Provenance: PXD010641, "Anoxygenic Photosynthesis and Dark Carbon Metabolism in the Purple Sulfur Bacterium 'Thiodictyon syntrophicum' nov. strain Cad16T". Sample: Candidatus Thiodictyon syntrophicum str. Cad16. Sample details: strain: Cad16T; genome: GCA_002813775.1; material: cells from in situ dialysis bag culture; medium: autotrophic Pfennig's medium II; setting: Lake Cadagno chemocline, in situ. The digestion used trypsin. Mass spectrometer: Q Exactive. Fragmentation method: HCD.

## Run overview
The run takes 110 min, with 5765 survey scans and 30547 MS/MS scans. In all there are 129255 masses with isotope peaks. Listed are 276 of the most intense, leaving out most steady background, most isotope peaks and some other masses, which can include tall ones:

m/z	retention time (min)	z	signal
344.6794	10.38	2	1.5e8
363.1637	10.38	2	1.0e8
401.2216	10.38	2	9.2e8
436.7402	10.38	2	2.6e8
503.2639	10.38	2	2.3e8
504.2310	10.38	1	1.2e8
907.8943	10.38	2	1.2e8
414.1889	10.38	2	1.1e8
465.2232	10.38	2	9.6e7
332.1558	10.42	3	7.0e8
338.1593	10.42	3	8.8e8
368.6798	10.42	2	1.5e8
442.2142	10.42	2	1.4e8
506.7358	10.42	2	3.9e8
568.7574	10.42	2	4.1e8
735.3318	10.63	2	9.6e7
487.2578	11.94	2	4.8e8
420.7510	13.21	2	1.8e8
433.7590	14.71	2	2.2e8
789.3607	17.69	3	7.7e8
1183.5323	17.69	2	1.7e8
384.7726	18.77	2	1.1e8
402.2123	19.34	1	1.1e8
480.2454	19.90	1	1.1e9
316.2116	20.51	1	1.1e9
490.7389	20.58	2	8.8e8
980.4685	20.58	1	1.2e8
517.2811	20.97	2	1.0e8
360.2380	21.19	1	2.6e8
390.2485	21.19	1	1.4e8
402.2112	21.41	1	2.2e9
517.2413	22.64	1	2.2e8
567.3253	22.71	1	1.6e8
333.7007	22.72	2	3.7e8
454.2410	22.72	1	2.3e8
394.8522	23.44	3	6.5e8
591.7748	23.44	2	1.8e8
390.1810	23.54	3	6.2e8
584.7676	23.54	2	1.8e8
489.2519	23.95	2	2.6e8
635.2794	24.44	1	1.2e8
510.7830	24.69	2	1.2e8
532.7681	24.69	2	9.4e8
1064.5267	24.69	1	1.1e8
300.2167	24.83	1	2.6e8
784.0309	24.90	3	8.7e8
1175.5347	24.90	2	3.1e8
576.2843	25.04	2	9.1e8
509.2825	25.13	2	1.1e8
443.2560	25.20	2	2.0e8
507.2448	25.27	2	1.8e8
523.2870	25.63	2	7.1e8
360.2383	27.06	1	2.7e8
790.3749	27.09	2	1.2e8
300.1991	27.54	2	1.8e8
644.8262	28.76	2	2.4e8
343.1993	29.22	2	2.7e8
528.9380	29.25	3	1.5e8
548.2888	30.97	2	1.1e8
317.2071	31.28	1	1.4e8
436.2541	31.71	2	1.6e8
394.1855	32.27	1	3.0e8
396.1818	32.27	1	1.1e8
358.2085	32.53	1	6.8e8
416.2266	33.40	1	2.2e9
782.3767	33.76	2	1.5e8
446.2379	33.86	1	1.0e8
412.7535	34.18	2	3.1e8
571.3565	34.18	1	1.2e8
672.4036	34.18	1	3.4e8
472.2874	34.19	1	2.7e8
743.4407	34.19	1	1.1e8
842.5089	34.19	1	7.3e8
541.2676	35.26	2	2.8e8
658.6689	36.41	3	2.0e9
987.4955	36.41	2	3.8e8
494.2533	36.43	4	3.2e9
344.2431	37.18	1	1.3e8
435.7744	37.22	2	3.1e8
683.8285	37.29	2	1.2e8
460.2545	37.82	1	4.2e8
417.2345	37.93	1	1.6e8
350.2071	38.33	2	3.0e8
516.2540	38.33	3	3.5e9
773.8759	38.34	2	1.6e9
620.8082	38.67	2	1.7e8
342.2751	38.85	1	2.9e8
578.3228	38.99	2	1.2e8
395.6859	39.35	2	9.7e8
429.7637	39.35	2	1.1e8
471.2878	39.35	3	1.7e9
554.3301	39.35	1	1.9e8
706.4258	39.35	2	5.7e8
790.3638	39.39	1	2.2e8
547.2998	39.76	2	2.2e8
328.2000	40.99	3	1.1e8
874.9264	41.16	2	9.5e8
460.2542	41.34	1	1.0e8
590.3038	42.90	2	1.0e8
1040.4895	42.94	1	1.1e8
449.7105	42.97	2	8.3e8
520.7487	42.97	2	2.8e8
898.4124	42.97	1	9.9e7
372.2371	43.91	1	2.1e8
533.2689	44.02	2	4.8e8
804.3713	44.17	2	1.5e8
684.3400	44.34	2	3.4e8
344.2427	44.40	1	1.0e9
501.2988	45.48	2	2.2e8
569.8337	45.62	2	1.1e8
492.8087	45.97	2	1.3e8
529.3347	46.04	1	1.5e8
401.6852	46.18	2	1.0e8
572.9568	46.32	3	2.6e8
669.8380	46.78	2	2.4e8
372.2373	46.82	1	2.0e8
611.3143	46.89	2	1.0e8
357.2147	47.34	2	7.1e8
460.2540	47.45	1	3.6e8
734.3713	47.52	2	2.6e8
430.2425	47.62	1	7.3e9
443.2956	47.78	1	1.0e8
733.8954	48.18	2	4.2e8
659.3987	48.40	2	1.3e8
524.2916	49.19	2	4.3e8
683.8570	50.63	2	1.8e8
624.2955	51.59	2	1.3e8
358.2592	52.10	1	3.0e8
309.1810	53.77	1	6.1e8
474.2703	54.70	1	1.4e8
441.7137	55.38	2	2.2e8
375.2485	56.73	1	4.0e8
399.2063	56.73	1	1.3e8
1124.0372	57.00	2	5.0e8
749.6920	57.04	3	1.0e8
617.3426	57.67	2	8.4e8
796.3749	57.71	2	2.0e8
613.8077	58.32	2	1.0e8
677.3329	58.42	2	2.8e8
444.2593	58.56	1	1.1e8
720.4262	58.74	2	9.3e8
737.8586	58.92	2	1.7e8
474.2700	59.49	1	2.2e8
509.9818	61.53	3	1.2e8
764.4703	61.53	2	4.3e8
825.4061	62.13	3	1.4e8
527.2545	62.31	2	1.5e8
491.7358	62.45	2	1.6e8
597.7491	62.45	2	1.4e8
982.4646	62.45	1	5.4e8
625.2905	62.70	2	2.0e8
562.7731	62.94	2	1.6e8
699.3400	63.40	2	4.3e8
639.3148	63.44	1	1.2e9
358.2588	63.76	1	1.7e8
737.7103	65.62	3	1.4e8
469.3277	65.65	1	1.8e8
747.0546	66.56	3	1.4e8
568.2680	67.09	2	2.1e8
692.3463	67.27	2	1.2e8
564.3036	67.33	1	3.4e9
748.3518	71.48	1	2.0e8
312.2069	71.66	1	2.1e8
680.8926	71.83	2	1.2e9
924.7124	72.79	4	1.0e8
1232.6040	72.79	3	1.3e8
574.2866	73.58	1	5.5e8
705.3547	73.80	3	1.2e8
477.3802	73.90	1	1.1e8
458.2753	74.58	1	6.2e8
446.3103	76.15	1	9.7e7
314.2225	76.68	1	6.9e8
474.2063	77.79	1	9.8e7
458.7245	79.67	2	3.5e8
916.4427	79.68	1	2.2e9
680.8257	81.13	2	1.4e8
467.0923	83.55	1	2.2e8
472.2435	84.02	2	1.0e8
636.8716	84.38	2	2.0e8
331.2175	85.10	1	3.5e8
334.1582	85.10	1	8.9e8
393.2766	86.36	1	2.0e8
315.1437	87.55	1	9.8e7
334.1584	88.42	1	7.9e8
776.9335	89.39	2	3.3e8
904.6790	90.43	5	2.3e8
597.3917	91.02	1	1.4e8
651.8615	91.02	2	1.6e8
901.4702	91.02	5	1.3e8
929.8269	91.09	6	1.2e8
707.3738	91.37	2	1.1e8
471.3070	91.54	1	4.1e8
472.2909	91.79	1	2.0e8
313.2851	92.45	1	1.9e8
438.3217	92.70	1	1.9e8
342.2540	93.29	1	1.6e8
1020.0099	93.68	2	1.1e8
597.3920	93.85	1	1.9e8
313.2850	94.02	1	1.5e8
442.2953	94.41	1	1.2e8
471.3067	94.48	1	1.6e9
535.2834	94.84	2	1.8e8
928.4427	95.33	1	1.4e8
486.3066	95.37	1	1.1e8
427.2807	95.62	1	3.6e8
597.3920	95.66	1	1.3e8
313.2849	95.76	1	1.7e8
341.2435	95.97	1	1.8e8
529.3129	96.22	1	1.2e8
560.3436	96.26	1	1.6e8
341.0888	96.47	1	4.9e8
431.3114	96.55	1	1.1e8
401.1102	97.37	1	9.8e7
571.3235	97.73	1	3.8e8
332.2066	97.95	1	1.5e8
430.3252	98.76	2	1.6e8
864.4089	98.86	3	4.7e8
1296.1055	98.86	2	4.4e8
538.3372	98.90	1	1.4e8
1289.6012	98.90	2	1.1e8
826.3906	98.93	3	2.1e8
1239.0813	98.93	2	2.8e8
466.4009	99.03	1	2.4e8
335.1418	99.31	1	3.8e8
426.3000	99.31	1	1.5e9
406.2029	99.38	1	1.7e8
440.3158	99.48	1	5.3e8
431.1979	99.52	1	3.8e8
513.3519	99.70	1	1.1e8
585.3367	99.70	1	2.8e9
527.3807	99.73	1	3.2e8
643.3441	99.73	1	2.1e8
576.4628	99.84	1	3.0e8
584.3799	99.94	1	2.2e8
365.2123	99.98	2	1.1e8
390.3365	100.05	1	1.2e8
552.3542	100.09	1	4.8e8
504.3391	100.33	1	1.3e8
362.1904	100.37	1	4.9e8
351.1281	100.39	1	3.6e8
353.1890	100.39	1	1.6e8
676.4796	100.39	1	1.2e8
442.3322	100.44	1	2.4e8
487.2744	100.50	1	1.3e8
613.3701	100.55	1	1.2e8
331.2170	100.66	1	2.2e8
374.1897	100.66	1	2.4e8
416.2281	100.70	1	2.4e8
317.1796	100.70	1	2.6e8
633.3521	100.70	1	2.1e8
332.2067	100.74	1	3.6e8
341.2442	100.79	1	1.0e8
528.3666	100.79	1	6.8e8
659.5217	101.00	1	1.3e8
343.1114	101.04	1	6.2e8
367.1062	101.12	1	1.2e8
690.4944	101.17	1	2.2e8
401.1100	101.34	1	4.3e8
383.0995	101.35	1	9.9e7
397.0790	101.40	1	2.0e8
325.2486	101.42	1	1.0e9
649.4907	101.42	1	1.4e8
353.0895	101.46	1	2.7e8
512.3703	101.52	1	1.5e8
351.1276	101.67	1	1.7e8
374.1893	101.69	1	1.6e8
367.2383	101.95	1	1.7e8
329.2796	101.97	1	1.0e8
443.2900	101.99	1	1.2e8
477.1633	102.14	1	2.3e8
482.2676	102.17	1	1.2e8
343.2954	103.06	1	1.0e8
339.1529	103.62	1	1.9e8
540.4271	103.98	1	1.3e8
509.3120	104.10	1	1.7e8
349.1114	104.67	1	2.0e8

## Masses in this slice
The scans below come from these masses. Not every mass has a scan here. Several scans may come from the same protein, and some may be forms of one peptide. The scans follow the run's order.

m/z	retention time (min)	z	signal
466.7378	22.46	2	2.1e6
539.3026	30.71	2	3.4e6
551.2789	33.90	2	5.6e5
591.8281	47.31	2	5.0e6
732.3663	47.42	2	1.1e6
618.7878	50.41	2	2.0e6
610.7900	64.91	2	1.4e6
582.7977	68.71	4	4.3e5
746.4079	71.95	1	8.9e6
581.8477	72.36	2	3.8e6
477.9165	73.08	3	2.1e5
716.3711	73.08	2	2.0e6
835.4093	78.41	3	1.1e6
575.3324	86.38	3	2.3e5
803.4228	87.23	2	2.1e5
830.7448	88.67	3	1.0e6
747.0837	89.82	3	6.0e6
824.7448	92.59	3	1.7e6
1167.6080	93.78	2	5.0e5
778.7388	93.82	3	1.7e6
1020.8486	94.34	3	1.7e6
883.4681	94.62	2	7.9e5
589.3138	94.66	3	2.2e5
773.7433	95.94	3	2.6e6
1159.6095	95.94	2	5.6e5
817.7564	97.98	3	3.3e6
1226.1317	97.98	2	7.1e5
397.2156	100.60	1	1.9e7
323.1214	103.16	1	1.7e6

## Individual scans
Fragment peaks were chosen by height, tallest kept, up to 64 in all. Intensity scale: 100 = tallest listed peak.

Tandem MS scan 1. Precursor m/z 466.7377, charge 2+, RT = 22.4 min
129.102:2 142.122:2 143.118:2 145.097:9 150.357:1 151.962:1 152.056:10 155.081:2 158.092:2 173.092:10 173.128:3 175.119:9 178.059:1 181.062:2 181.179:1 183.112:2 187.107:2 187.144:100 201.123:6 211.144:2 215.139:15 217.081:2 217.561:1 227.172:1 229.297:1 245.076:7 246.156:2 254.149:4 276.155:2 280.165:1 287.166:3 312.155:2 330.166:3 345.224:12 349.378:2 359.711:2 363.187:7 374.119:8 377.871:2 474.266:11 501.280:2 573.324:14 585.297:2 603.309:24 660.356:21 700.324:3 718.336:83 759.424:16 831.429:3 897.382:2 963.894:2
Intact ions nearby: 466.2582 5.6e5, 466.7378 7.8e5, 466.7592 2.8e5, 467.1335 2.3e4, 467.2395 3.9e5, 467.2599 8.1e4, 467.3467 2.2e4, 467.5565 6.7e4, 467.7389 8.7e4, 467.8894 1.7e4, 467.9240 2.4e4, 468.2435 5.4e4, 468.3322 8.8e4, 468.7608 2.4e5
Candidate: TLDEEVAR
Conf.: 99%
Annotation:
- 158.092: y1-NH3
- 175.119: y1
- 187.144: a2
- 215.139: b2
- 217.081: internal-DE-CO
- 245.076: internal-DE
- 246.156: y2
- 312.155: b3-H2O
- 330.166: b3
- 345.224: y3
- 374.119: internal-DEE
- 474.266: y4
- 585.297: y5-H2O
- 603.309: y5
- 700.324: y6-H2O
- 718.336: y6
Probable second peptide in the scan: ATVSPLSEK [z=2] - b2 173.092, y2 276.155, y3 363.187, y5 573.324, y6 660.356, y7 759.424

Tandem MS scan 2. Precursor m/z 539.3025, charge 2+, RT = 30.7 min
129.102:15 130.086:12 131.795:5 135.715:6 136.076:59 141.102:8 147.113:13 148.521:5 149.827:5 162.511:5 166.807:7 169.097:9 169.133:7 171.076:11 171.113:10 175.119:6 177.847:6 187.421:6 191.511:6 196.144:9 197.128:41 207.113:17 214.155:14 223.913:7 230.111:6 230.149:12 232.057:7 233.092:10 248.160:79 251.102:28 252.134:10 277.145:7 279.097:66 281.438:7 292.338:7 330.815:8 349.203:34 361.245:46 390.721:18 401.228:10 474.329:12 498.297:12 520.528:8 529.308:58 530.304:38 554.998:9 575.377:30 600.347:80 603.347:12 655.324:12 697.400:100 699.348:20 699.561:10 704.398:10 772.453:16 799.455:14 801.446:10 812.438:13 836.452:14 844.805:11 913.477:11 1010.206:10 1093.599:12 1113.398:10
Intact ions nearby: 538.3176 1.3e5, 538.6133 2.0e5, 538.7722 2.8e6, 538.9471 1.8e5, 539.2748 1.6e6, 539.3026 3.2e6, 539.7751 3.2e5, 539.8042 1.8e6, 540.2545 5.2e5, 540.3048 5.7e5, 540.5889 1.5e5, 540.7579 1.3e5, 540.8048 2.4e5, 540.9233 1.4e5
Candidate: QLNM[Oxidation]TIITK
Conf.: 99%
Annotation:
- 129.102: y1-H2O
- 130.086: y1-NH3
- 147.113: y1
- 214.155: a2
- 230.149: y2-H2O
- 248.160: y2
- 361.245: y3
- 474.329: y4
- 575.377: y5
- 699.348: b6-H2O
- 704.398: y6-H2O
- 772.453: y7-CH4SO
- 812.438: b7-H2O
- 836.452: y7
- 913.477: b8-H2O

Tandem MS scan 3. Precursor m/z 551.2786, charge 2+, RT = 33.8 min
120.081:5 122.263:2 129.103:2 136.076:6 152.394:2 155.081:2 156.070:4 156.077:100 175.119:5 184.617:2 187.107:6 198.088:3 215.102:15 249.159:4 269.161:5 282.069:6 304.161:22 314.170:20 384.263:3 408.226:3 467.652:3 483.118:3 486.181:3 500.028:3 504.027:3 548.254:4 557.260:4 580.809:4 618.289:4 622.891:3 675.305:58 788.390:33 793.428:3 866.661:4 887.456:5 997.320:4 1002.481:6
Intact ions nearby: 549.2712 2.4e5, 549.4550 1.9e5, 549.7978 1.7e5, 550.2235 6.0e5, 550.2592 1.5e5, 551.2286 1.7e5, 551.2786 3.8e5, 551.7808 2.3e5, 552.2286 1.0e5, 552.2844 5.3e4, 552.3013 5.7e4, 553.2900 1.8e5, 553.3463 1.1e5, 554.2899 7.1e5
Candidate: VDVLGAQDER
Conf.: 99%
Annotation:
- 175.119: y1
- 187.107: a2
- 215.102: b2
- 304.161: y2
- 314.170: b3
- 618.289: y5
- 675.305: y6
- 788.390: y7
- 887.456: y8
- 1002.481: y9

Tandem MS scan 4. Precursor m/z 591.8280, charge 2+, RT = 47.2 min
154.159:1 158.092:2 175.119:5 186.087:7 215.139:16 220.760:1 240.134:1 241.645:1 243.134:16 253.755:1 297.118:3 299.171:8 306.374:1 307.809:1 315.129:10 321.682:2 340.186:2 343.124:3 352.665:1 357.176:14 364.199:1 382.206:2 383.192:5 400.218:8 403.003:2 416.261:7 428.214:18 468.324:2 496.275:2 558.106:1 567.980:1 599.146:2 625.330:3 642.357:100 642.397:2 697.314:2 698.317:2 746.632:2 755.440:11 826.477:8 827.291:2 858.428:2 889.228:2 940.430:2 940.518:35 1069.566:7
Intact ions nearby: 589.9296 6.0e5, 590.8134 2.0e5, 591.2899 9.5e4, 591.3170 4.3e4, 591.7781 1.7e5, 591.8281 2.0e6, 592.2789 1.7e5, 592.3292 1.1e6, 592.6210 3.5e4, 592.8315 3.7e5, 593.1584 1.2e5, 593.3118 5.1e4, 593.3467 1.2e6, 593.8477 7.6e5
Candidate: IENAIPELQR
Conf.: 99%
Annotation:
- 158.092: y1-NH3
- 175.119: y1
- 186.087: internal-NA
- 215.139: a2
- 243.134: b2
- 297.118: internal-ENA-H2O
- 299.171: internal-NAI
- 315.129: internal-ENA
- 321.682: y5++
- 340.186: internal-IPE
- 357.176: b3
- 400.218: a4
- 416.261: y3
- 428.214: b4
- 625.330: y5-NH3
- 642.357: y5
- 755.440: y6
- 826.477: y7
- 940.518: y8
- 1069.566: y9

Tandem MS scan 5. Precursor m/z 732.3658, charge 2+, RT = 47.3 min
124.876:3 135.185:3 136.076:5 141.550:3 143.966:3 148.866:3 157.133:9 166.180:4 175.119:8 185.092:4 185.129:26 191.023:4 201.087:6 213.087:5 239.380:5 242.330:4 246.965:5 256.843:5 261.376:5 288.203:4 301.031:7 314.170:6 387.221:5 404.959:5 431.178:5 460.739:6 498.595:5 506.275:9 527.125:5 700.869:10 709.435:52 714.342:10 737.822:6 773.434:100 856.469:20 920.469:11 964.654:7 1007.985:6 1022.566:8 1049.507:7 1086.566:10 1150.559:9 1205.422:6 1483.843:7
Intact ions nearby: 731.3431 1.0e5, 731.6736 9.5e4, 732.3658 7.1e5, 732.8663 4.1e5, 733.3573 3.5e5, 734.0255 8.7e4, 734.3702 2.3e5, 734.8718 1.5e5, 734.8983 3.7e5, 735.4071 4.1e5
Candidate: IAETEM[Oxidation]PGLM[Oxidation]ALR
Conf.: 99%
Annotation:
- 157.133: a2
- 175.119: y1
- 185.129: b2
- 201.087: internal-AE
- 288.203: y2
- 314.170: b3
- 387.221: y7++
- 431.178: internal-AETE
- 460.739: y8++
- 506.275: y4
- 709.435: y7-CH4SO
- 773.434: y7
- 856.469: y8-CH4SO
- 920.469: y8
- 1049.507: y9
- 1086.566: y10-CH4SO
- 1150.559: y10

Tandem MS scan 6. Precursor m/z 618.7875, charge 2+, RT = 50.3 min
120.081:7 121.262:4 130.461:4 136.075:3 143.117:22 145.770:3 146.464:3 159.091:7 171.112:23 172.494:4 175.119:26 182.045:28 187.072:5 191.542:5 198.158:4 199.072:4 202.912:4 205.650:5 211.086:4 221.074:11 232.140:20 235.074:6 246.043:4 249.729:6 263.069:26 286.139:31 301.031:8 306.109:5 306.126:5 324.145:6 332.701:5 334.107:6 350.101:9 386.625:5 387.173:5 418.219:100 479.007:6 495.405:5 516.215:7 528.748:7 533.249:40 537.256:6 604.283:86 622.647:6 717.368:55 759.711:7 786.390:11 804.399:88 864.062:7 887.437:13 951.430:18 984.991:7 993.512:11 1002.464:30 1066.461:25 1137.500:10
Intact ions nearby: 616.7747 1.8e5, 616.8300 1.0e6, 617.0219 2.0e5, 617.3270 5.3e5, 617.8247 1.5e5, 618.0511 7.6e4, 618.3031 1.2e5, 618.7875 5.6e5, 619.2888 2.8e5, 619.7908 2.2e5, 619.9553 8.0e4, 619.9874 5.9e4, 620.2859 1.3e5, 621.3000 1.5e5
Candidate: VADM[Oxidation]SLADWGR
Conf.: 99%
Annotation:
- 143.117: a2
- 159.091: imm W
- 171.112: b2
- 175.119: y1
- 187.072: internal-AD
- 232.140: y2
- 235.074: internal-M[Oxidation]S
- 263.069: internal-DM[Oxidation]
- 286.139: b3
- 334.107: internal-ADM[Oxidation]
- 350.101: internal-DM[Oxidation]S
- 418.219: y3
- 516.215: y4-NH3
- 533.249: y4
- 604.283: y5
- 717.368: y6
- 786.390: y7-H2O
- 804.399: y7
- 887.437: y8-CH4SO
- 951.430: y8
- 1002.464: y9-CH4SO
- 1066.461: y9
- 1137.500: y10

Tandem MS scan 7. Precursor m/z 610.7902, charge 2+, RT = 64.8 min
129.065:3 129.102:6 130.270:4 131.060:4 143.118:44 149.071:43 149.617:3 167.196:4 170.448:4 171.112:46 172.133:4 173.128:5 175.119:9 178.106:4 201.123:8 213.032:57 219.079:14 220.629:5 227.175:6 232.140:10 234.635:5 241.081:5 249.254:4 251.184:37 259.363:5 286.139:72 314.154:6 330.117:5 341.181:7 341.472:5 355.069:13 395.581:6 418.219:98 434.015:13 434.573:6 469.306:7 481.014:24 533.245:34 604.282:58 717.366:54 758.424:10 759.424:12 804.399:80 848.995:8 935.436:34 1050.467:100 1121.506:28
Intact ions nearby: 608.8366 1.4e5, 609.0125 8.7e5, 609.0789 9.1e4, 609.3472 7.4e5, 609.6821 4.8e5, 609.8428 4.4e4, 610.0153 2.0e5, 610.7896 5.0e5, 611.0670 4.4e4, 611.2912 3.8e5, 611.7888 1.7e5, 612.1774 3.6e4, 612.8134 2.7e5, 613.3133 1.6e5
Compared with scan 6, this peptide measures about 15.99 Da lighter. The peaks in common include that scan's b3, y1, y2, y3, y4, y5, y6 and y7. Shifted by that mass: scan 6's y8 to 935.436, y9 to 1050.467, y10 to 1121.506.
Candidate: VADMSLADWGR
Conf.: 99%
Annotation:
- 143.118: a2
- 171.112: b2
- 173.128: internal-SL-CO
- 175.119: y1
- 201.123: internal-SL
- 219.079: internal-MS
- 232.140: y2
- 286.139: b3
- 418.219: y3
- 533.245: y4
- 604.282: y5
- 717.366: y6
- 804.399: y7
- 935.436: y8
- 1050.467: y9
- 1121.506: y10

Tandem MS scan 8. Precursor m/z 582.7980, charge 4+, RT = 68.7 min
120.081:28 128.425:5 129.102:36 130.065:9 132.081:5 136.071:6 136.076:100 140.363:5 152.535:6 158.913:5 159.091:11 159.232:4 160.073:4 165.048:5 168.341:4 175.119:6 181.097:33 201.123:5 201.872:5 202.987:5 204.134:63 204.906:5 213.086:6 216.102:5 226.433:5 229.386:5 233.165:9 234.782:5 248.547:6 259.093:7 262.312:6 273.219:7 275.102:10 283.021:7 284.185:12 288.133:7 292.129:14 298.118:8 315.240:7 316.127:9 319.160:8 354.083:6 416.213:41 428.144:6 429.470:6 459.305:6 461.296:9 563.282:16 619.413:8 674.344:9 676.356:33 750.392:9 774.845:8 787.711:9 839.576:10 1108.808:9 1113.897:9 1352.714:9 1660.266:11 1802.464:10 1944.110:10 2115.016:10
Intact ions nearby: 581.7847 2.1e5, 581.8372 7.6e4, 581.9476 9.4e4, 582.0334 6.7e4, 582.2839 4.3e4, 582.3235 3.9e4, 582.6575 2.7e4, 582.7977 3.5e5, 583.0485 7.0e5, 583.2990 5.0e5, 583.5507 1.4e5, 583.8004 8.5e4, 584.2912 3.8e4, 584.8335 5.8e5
Candidate: YQWEEIKPQVDHVIFPDGK
Conf.: 90%
Annotation:
- 120.081: imm F
- 129.102: y1-H2O
- 136.076: imm Y
- 159.091: imm W
- 204.134: y2
- 213.086: internal-PD
- 259.093: internal-EE
- 275.102: b2-NH3
- 288.133: internal-WE-CO
- 292.129: b2
- 298.118: internal-WE-H2O
- 316.127: internal-WE
- 319.160: y3
- 416.213: y4
- 563.282: y5

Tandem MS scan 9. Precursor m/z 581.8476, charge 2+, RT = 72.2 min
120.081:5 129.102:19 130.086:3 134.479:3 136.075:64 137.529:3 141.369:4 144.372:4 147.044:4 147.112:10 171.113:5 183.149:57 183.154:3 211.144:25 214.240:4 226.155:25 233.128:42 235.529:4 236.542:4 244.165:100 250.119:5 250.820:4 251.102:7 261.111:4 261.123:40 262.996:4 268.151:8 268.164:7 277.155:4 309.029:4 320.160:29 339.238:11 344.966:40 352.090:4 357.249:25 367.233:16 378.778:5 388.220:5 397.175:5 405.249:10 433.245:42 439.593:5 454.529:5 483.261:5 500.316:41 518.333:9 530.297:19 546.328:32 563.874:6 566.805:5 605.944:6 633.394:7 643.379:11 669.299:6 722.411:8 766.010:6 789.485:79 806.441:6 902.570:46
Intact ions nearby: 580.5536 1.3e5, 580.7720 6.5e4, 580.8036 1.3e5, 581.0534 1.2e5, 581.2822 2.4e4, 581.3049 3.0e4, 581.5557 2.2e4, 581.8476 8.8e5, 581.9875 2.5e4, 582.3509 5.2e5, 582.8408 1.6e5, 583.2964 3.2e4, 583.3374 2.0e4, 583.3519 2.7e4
Candidate: YPIGVYILPK
Conf.: 99%
Annotation:
- 129.102: y1-H2O
- 130.086: y1-NH3
- 136.075: imm Y
- 147.112: y1
- 171.113: internal-IG
- 183.149: internal-PI-CO
- 211.144: internal-PI
- 226.155: y2-H2O
- 233.128: a2
- 244.165: y2
- 261.123: b2
- 268.164: internal-PIG
- 277.155: internal-YI
- 320.160: internal-GVY
- 339.238: y3-H2O
- 357.249: y3
- 367.233: internal-PIGV
- 433.245: internal-IGVY
- 500.316: y9++
- 530.297: b5
- 633.394: y5
- 643.379: internal-PIGVYI
- 789.485: y7
- 806.441: b7
- 902.570: y8

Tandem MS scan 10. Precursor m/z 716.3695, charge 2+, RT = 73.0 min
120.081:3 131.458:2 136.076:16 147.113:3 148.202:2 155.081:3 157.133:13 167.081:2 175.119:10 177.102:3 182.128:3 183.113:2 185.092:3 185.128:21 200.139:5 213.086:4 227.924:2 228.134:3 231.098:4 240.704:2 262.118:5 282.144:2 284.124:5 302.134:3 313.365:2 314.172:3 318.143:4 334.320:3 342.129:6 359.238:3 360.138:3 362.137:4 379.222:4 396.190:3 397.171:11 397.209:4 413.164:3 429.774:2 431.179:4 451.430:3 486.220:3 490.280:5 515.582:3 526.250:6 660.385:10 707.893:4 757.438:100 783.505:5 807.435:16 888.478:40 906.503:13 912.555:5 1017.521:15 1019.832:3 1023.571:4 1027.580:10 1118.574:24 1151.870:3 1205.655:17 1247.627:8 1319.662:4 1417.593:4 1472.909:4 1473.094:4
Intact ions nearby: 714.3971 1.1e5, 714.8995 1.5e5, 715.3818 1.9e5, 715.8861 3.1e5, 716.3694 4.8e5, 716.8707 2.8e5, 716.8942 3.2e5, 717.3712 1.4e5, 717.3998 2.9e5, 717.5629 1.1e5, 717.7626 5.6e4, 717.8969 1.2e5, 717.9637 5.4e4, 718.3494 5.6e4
Compared with scan 5, the neutral mass is about 31.99 Da lighter. The peaks in common include scan 5's b2, b3 and y1. Shifted by that mass: scan 5's y8 to 888.478, y9 to 1017.521, y10 to 1118.574.
Candidate: IAETEMPGLMALR
Conf.: 99%
Annotation:
- 155.081: internal-PG
- 157.133: a2
- 175.119: y1
- 185.128: b2
- 213.086: internal-ET-H2O
- 231.098: internal-ET
- 284.124: internal-AET-H2O
- 302.134: internal-AET
- 314.172: b3
- 342.129: internal-ETE-H2O
- 359.238: y3
- 360.138: internal-ETE
- 362.137: internal-TEM
- 379.222: y7++
- 397.209: b4-H2O
- 431.179: internal-AETE
- 490.280: y4
- 526.250: b5-H2O
- 660.385: y6
- 757.438: y7
- 888.478: y8
- 1017.521: y9
- 1118.574: y10

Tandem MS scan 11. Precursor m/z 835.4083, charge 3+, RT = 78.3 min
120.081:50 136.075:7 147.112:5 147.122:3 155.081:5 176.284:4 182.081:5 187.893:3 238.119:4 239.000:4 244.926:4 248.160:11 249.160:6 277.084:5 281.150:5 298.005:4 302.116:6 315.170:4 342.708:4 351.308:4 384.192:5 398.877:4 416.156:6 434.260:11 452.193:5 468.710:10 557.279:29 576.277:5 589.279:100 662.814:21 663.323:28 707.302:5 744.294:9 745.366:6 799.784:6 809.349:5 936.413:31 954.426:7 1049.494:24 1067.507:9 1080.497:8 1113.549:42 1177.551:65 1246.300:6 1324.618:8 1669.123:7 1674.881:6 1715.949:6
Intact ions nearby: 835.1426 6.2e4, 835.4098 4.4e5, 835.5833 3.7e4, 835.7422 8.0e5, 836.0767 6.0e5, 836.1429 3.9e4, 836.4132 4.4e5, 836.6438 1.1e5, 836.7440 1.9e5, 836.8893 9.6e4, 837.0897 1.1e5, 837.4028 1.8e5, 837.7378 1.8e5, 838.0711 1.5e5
Candidate: LYEM[Oxidation]ATAGTLLFPGM[Oxidation]NVNDSVTK
Conf.: 90%
Annotation:
- 120.081: imm F
- 136.075: imm Y
- 147.112: y1
- 155.081: internal-PG
- 248.160: y2
- 249.160: a2
- 277.084: internal-EM[Oxidation]
- 302.116: internal-PGM[Oxidation]
- 416.156: internal-PGM[Oxidation]N
- 434.260: y4
- 557.279: y11-CH4SO++
- 589.279: y11++
- 662.814: y12++
- 707.302: b6-H2O
- 745.366: y7-NH3
- 936.413: b9-H2O
- 954.426: b9
- 1049.494: b10-H2O
- 1067.507: b10
- 1080.497: y10
- 1113.549: y11-CH4SO
- 1177.551: y11
- 1324.618: y12

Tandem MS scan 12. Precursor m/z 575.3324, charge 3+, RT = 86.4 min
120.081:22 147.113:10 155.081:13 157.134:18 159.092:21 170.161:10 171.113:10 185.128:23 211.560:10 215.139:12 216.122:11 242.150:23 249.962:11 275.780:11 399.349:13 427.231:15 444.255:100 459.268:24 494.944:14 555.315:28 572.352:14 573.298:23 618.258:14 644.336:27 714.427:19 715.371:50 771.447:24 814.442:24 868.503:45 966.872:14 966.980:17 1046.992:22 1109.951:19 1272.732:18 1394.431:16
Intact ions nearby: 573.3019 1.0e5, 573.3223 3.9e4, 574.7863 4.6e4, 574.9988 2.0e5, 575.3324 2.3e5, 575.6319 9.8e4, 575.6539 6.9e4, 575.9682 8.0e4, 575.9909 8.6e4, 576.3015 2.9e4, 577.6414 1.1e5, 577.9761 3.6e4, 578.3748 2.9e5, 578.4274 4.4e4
Candidate: EIALQLAGIVAAEPATR picked at isotope +1
Conf.: 90%
Annotation:
- 215.139: a2
- 242.150: internal-LAG
- 427.231: y4-NH3
- 444.255: y4
- 555.315: b5
- 573.298: y5
- 644.336: y6
- 715.371: y7
- 814.442: y8

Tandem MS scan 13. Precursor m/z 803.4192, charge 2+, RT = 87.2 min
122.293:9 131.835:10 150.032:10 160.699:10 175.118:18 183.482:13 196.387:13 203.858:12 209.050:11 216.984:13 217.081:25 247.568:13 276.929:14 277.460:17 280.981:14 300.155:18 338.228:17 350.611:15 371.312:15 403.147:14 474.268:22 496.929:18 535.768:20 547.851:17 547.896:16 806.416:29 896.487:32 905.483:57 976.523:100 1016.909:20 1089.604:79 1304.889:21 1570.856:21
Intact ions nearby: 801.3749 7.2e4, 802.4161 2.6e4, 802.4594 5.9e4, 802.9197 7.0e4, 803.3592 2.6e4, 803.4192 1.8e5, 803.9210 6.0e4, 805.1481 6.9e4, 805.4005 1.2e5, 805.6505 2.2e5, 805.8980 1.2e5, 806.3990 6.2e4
Candidate: SEADLLAVNFAIGER picked at isotope +1
Conf.: 99%
Annotation:
- 175.118: y1
- 217.081: b2
- 300.155: internal-ADL
- 403.147: b4
- 474.268: y4
- 806.416: y7
- 905.483: y8
- 976.523: y9
- 1089.604: y10

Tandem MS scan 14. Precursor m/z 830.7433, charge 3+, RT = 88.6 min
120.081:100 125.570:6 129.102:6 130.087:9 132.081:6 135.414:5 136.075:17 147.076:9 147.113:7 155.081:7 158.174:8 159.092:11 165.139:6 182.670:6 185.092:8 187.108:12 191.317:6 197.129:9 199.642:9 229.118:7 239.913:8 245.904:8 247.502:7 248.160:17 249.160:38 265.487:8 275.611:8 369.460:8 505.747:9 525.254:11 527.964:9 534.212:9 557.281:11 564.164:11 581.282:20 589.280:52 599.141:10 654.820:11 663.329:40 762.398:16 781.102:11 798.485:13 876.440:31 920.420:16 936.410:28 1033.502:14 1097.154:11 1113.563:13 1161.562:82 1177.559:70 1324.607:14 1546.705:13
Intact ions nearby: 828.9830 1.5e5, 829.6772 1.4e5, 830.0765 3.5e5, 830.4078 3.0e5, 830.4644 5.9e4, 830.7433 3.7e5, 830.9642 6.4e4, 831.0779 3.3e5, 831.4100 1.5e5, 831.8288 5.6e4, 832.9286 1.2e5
Candidate: LYEMATAGTLLFPGM[Oxidation]NVNDSVTK picked at isotope +2
Conf.: 85%
Annotation:
- 120.081: imm F
- 129.102: y1-H2O
- 130.087: y1-NH3
- 136.075: imm Y
- 147.113: y1
- 155.081: internal-PG
- 187.108: internal-SV
- 248.160: y2
- 249.160: a2
- 557.281: y11-CH4SO++
- 589.280: y11++
- 663.329: y6
- 762.398: y7
- 876.440: y8
- 920.420: b9-H2O
- 1033.502: b10-H2O
- 1177.559: y11
- 1324.607: y12

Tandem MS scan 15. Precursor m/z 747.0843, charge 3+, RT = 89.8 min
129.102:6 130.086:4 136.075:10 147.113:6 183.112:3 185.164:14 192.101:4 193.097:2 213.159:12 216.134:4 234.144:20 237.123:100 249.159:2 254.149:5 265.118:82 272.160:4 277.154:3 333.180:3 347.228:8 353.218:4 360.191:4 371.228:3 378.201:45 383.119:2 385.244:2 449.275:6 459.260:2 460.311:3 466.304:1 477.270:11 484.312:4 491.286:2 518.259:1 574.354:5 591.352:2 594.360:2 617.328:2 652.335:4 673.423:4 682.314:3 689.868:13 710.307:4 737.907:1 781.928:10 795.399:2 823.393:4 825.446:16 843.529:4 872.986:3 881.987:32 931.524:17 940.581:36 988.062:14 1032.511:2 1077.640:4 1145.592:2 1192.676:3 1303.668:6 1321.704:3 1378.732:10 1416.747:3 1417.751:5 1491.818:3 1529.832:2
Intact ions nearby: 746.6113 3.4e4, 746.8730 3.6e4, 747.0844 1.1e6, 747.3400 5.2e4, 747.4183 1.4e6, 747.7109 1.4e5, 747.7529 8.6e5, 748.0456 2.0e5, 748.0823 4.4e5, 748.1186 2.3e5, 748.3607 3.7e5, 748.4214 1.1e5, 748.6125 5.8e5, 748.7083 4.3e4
Candidate: TYLVISALGEDHPGIVNLLSK
Conf.: 99%
Annotation:
- 129.102: y1-H2O
- 130.086: y1-NH3
- 136.075: imm Y
- 147.113: y1
- 185.164: internal-LV-CO
- 213.159: internal-LV
- 216.134: y2-H2O
- 234.144: y2
- 237.123: a2
- 249.159: internal-YL-CO
- 254.149: internal-ISA-H2O
- 265.118: b2
- 272.160: internal-ISA
- 277.154: internal-YL
- 347.228: y3
- 360.191: b3-H2O
- 371.228: internal-VISA
- 378.201: b3
- 385.244: y7-NH3++
- 449.275: a4
- 459.260: b4-H2O
- 460.311: y4
- 477.270: b4
- 574.354: y5
- 594.360: internal-PGIVNL
- 673.423: y6
- 689.868: y13++
- 781.928: y15++
- 825.446: y16++
- 843.529: y8
- 872.986: y17-H2O++
- 881.987: y17++
- 931.524: y18++
- 940.581: y9
- 988.062: y19++
- 1077.640: y10
- 1192.676: y11
- 1321.704: y12
- 1378.732: y13
- 1491.818: y14

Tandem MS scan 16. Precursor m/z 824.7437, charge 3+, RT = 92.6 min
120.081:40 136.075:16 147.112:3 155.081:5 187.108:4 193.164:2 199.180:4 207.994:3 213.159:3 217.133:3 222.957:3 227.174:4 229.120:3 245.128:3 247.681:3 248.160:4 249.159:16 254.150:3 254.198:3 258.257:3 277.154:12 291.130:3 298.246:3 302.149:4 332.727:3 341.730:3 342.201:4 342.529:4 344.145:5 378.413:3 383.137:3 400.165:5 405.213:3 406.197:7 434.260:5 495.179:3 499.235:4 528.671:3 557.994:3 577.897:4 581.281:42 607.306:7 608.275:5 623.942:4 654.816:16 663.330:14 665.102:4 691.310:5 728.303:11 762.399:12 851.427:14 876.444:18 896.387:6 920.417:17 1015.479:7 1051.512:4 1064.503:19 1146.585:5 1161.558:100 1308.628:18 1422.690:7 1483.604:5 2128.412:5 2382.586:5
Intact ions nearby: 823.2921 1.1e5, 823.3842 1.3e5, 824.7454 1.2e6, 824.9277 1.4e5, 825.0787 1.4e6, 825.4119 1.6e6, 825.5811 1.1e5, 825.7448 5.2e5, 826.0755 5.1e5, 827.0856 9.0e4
Relative to scan 11, this peptide measures about 31.99 Da lighter. The peaks in common include that scan's y1, y2 and y4.
Candidate: LYEMATAGTLLFPGMNVNDSVTK
Conf.: 99%
Annotation:
- 120.081: imm F
- 136.075: imm Y
- 147.112: y1
- 155.081: internal-PG
- 187.108: internal-SV
- 199.180: internal-LL-CO
- 217.133: internal-FP-CO
- 227.174: internal-LL
- 245.128: internal-FP
- 248.160: y2
- 249.159: a2
- 277.154: b2
- 302.149: internal-FPG
- 400.165: internal-PGMN
- 406.197: b3
- 434.260: y4
- 499.235: internal-PGMNV
- 581.281: y11++
- 608.275: b5
- 654.816: y12++
- 663.330: y6
- 691.310: b6-H2O
- 762.399: y7
- 876.444: y8
- 920.417: b9-H2O
- 1051.512: b10
- 1064.503: y10
- 1146.585: b11-H2O
- 1161.558: y11
- 1308.628: y12

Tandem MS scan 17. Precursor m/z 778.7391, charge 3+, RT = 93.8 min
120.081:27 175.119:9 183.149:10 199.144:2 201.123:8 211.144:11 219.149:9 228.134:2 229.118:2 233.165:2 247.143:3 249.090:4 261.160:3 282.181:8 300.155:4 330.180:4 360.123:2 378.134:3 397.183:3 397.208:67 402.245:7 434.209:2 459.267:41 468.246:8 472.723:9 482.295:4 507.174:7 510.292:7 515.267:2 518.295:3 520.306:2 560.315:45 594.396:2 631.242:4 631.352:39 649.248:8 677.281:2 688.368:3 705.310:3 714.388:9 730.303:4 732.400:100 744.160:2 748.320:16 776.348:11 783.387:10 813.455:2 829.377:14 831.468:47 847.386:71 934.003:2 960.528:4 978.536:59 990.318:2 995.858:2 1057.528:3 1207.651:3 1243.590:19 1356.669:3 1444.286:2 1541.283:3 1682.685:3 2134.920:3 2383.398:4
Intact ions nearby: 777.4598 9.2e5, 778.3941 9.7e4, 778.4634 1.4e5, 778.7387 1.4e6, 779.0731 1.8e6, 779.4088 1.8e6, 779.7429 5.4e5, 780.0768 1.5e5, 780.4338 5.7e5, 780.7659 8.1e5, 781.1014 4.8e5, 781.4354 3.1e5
Candidate: VVTM[Oxidation]EEAAPLADIFVTATGNLR
Conf.: 99%
Annotation:
- 120.081: imm F
- 175.119: y1
- 183.149: internal-PL-CO
- 199.144: b2
- 201.123: internal-VT
- 211.144: internal-PL
- 219.149: internal-FV-CO
- 228.134: internal-NL
- 229.118: internal-DI
- 233.165: internal-IF-CO
- 247.143: internal-FV
- 249.090: internal-TM[Oxidation]
- 261.160: internal-IF
- 282.181: b3-H2O
- 300.155: internal-LAD
- 360.123: internal-TM[Oxidation]E-H2O
- 378.134: internal-TM[Oxidation]E
- 397.208: internal-PLAD
- 402.245: y3
- 459.267: y4
- 507.174: internal-TM[Oxidation]EE
- 510.292: internal-PLADI
- 560.315: y5
- 631.352: y6
- 705.310: b6
- 714.388: y7-H2O
- 732.400: y7
- 776.348: b7
- 783.387: b8-CH4SO
- 813.455: y8-H2O
- 829.377: b8-H2O
- 831.468: y8
- 847.386: b8
- 960.528: y9-H2O
- 978.536: y9
- 1057.528: b10
- 1243.590: b12
- 1356.669: b13

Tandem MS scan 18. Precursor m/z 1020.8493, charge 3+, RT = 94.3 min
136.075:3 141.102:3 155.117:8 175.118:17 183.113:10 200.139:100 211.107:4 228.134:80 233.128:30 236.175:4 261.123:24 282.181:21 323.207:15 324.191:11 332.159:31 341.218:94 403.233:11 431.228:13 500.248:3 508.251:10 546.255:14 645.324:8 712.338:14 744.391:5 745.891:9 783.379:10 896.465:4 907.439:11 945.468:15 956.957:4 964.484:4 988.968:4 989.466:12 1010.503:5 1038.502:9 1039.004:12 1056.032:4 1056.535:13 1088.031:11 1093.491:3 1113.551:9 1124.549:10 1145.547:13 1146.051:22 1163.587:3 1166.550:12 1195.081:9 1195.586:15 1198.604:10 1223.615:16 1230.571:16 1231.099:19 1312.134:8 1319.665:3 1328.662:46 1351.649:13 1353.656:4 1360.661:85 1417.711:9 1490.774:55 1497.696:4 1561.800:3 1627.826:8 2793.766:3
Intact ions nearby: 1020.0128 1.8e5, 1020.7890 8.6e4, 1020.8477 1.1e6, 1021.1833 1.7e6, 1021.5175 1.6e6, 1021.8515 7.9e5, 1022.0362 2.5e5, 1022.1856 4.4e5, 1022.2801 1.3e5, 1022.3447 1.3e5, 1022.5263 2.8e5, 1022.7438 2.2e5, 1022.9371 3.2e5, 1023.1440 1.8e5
Candidate: NLLPYAVDVVSM[Oxidation]DHPGIVNNLAGFFADR
Conf.: 99%
Annotation:
- 136.075: imm Y
- 175.118: y1
- 200.139: a2
- 211.107: b2-NH3
- 228.134: b2
- 233.128: internal-PY-CO
- 261.123: internal-PY
- 323.207: b3-H2O
- 324.191: b3-NH3
- 332.159: internal-PYA
- 341.218: b3
- 431.228: internal-PYAV
- 508.251: y4
- 546.255: internal-PYAVD
- 645.324: internal-PYAVDV
- 712.338: y6
- 745.891: y14++
- 783.379: y7
- 896.465: y8
- 907.439: y25+++
- 988.968: y18++
- 1010.503: y9
- 1038.502: y19++
- 1039.004: y19++ isotope
- 1056.032: y20-CH4SO++
- 1088.031: y20++
- 1113.551: y21-CH4SO++
- 1124.549: y10
- 1145.547: y21++
- 1146.051: y21++ isotope
- 1195.081: y22++
- 1195.586: y22++ isotope
- 1223.615: y11
- 1312.134: y24++
- 1319.665: y12-NH3
- 1328.662: y25-CH4SO++
- 1351.649: y25-H2O++
- 1360.661: y25++
- 1490.774: y14
- 1627.826: y15

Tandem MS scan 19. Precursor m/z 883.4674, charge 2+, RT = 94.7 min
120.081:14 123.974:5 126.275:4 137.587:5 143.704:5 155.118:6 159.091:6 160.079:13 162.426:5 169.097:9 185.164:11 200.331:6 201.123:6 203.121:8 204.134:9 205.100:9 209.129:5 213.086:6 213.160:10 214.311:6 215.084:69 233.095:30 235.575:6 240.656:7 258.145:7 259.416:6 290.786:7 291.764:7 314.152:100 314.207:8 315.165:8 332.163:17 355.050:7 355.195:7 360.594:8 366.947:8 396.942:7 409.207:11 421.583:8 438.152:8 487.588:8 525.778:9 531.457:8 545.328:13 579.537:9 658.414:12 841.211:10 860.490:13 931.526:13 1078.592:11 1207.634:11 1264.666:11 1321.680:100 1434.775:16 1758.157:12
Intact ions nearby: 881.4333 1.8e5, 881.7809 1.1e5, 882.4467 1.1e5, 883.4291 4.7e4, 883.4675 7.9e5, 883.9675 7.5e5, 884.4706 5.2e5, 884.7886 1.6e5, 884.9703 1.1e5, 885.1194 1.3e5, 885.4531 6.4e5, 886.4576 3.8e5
Candidate: MTVLGGEFAAMLLVEGK
Conf.: 99%
Annotation:
- 120.081: imm F
- 185.164: internal-VL-CO
- 201.123: internal-TV
- 204.134: y2
- 205.100: a2
- 213.160: internal-VL
- 215.084: b2-H2O
- 233.095: b2
- 314.152: b3-H2O
- 314.207: internal-TVL
- 315.165: y3-H2O
- 332.163: b3
- 545.328: y5
- 658.414: y6
- 860.490: y8
- 931.526: y9
- 1078.592: y10
- 1207.634: y11
- 1264.666: y12
- 1321.680: y13
- 1434.775: y14

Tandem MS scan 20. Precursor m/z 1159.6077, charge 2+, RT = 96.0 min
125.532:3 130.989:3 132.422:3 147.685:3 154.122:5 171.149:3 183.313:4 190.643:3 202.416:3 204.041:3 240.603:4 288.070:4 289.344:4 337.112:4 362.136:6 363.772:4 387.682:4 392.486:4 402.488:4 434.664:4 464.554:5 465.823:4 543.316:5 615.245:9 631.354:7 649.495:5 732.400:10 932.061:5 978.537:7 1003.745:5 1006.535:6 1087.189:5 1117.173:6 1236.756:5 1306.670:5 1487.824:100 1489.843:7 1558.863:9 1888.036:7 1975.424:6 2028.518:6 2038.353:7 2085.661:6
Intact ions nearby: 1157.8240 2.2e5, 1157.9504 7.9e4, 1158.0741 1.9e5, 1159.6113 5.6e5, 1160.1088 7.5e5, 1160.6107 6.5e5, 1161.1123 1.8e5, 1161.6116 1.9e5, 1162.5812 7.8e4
Compared with scan 17, this peptide measures about 15.99 Da lighter. Recurring here: scan 17's y6, y7 and y9.
Candidate: VVTMEEAAPLADIFVTATGNLR
Conf.: 60%
Annotation:
- 171.149: a2
- 362.136: internal-TME
- 631.354: y6
- 732.400: y7
- 978.537: y9
- 1487.824: y14
- 1558.863: y15

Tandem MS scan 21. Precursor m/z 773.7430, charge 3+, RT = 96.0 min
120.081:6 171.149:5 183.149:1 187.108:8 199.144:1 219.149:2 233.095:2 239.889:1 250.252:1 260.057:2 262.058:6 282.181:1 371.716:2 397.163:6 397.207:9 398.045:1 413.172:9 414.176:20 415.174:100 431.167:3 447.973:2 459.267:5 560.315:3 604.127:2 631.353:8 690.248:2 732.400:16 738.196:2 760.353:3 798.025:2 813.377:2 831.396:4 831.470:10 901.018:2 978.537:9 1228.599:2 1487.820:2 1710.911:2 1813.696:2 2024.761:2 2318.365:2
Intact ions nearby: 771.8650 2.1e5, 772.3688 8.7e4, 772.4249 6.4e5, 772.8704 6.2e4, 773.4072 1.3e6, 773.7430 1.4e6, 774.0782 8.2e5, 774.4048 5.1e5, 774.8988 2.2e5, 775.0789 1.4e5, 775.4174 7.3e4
Candidate: VVTMEEAAPLADIFVTATGNLR picked at isotope +1
Conf.: 90%
Annotation:
- 120.081: imm F
- 171.149: a2
- 199.144: b2
- 282.181: b3-H2O
- 397.207: internal-PLAD
- 459.267: y4
- 560.315: y5
- 631.353: y6
- 732.400: y7
- 760.353: b7
- 813.377: b8-H2O
- 831.396: b8
- 831.470: y8
- 978.537: y9
- 1487.820: y14

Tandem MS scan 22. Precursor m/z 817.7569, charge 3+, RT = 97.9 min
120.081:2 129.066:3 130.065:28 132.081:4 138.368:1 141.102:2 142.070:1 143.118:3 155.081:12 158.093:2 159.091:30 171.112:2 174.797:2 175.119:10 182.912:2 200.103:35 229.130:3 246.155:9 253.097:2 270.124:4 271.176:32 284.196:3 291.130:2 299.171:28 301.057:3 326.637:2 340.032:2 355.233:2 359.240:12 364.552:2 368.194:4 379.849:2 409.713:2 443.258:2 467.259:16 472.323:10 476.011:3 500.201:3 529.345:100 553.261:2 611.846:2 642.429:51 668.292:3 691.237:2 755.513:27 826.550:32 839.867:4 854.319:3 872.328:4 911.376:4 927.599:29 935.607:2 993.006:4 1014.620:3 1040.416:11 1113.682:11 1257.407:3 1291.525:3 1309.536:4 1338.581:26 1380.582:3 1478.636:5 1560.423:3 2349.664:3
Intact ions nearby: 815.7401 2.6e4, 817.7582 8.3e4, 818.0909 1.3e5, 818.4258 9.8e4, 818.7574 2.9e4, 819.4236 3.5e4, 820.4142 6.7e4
Candidate: AGAVPAPTADDNEEWTAILGLLAR
Conf.: 99%
Annotation:
- 129.066: b2
- 143.118: internal-AV-CO
- 158.093: y1-NH3
- 159.091: imm W
- 171.112: internal-AV
- 175.119: y1
- 200.103: b3
- 229.130: y2-NH3
- 246.155: y2
- 271.176: a4
- 284.196: internal-ILG
- 299.171: b4
- 355.233: internal-AILG
- 359.240: y3
- 467.259: b6
- 472.323: y4
- 500.201: internal-PTADD
- 529.345: y5
- 553.261: internal-PAPTAD
- 642.429: y6
- 755.513: y7
- 826.550: y8
- 927.599: y9
- 993.006: y18++
- 1113.682: y10
- 1338.581: b14

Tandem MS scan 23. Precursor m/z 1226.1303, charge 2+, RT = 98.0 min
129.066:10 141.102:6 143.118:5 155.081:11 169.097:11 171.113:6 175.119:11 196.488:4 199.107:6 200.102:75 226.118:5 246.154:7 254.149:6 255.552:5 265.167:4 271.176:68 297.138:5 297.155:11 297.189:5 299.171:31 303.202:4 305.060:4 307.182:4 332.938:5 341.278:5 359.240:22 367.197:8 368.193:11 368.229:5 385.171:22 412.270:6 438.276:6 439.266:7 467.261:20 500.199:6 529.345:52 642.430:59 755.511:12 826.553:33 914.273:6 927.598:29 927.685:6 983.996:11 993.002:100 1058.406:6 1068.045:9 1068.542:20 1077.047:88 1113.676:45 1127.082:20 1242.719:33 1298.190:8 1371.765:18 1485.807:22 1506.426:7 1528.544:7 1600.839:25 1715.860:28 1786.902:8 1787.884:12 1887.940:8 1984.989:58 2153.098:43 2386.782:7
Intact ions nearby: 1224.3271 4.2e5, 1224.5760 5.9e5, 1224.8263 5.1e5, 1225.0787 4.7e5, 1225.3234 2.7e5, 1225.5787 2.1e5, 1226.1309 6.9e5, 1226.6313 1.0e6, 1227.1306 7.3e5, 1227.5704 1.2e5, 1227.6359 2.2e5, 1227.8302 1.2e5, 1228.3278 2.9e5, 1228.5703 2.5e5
Same neutral mass as scan 22, in a different charge state and at about the same time. The peaks in common include that scan's y3, y5, y6, y7, y8, y9, y10 and y18++.
Candidate: AGAVPAPTADDNEEWTAILGLLAR
Conf.: 99%
Annotation:
- 129.066: b2
- 141.102: internal-PA-CO
- 143.118: internal-AV-CO
- 169.097: internal-PA
- 171.113: internal-AV
- 175.119: y1
- 199.107: internal-PT
- 200.102: b3
- 246.154: y2
- 271.176: a4
- 299.171: b4
- 359.240: y3
- 367.197: internal-PAPT
- 385.171: internal-PTAD
- 439.266: a6
- 467.261: b6
- 500.199: internal-PTADD
- 529.345: y5
- 642.430: y6
- 755.511: y7
- 826.553: y8
- 927.598: y9
- 983.996: y18-H2O++
- 993.002: y18++
- 1068.045: y20-H2O++
- 1068.542: y20-NH3++
- 1077.047: y20++
- 1113.676: y10
- 1242.719: y11
- 1371.765: y12
- 1485.807: y13
- 1600.839: y14
- 1715.860: y15
- 1786.902: y16
- 1887.940: y17
- 1984.989: y18
- 2153.098: y20

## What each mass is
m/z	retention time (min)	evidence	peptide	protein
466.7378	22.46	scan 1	TLDEEVAR	ahcY
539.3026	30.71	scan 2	QLNM[Oxidation]TIITK	Glycine cleavage system transcriptional repressor (A0A2K8U5C8)
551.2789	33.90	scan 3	VDVLGAQDER	ACR family transporter (A0A2K8UAU3)
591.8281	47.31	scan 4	IENAIPELQR	Glycine cleavage system transcriptional repressor (A0A2K8U5C8)
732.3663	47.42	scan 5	IAETEM[Oxidation]PGLM[Oxidation]ALR	ahcY
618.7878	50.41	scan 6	VADM[Oxidation]SLADWGR	ahcY
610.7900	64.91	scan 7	VADMSLADWGR	ahcY
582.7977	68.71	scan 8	YQWEEIKPQVDHVIFPDGK	ahcY
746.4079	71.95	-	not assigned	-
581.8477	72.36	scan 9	YPIGVYILPK	ahcY
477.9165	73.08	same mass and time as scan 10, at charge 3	IAETEMPGLMALR	ahcY
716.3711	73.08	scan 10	IAETEMPGLMALR	ahcY
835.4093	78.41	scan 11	LYEM[Oxidation]ATAGTLLFPGM[Oxidation]NVNDSVTK	ahcY
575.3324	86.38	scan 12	EIALQLAGIVAAEPATR picked at isotope +1	ACR family transporter (A0A2K8UAU3)
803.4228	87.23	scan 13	SEADLLAVNFAIGER picked at isotope +1	ACR family transporter (A0A2K8UAU3)
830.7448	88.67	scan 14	LYEMATAGTLLFPGM[Oxidation]NVNDSVTK picked at isotope +2	ahcY
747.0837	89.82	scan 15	TYLVISALGEDHPGIVNLLSK	Glycine cleavage system transcriptional repressor (A0A2K8U5C8)
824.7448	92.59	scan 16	LYEMATAGTLLFPGMNVNDSVTK	ahcY
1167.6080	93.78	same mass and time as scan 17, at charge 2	VVTM[Oxidation]EEAAPLADIFVTATGNLR	ahcY
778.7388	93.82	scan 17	VVTM[Oxidation]EEAAPLADIFVTATGNLR	ahcY
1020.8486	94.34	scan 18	NLLPYAVDVVSM[Oxidation]DHPGIVNNLAGFFADR	Glycine cleavage system transcriptional repressor (A0A2K8U5C8)
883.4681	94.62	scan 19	MTVLGGEFAAMLLVEGK	Glycine cleavage system transcriptional repressor (A0A2K8U5C8)
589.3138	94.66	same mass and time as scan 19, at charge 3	MTVLGGEFAAMLLVEGK	Glycine cleavage system transcriptional repressor (A0A2K8U5C8)
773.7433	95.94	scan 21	VVTMEEAAPLADIFVTATGNLR picked at isotope +1	ahcY
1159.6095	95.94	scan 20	VVTMEEAAPLADIFVTATGNLR (uncertain)	ahcY, if the peptide is right
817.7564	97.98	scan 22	AGAVPAPTADDNEEWTAILGLLAR	ahcY
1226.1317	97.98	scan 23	AGAVPAPTADDNEEWTAILGLLAR	ahcY
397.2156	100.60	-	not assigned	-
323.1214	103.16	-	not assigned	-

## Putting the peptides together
- Scans 1, 5, 6, 7, 8, 9, 10, 11, 14, 16, 17, 21, 22 and 23: 8 peptides of Adenosylhomocysteinase (ahcY, A0A2K8U432, Candidatus Thiodictyon). These scans cover residues 9-19, 24-36, 149-172, 202-224, 297-318, 352-370 and 415-432 of its 468 residues. Scan 20 may belong here too.
- Scans 2, 4, 15, 18 and 19: 5 peptides of Glycine cleavage system transcriptional repressor (THSYN_07420, A0A2K8U5C8, Candidatus Thiodictyon). These scans cover residues 6-26, 40-56, 63-81 and 91-118 of its 179 residues.
- Scans 3, 12 and 13: 3 peptides of ACR family transporter (THSYN_18045, A0A2K8UAU3, Candidatus Thiodictyon). These scans cover residues 178-187, 240-254 and 677-693 of its 1034 residues.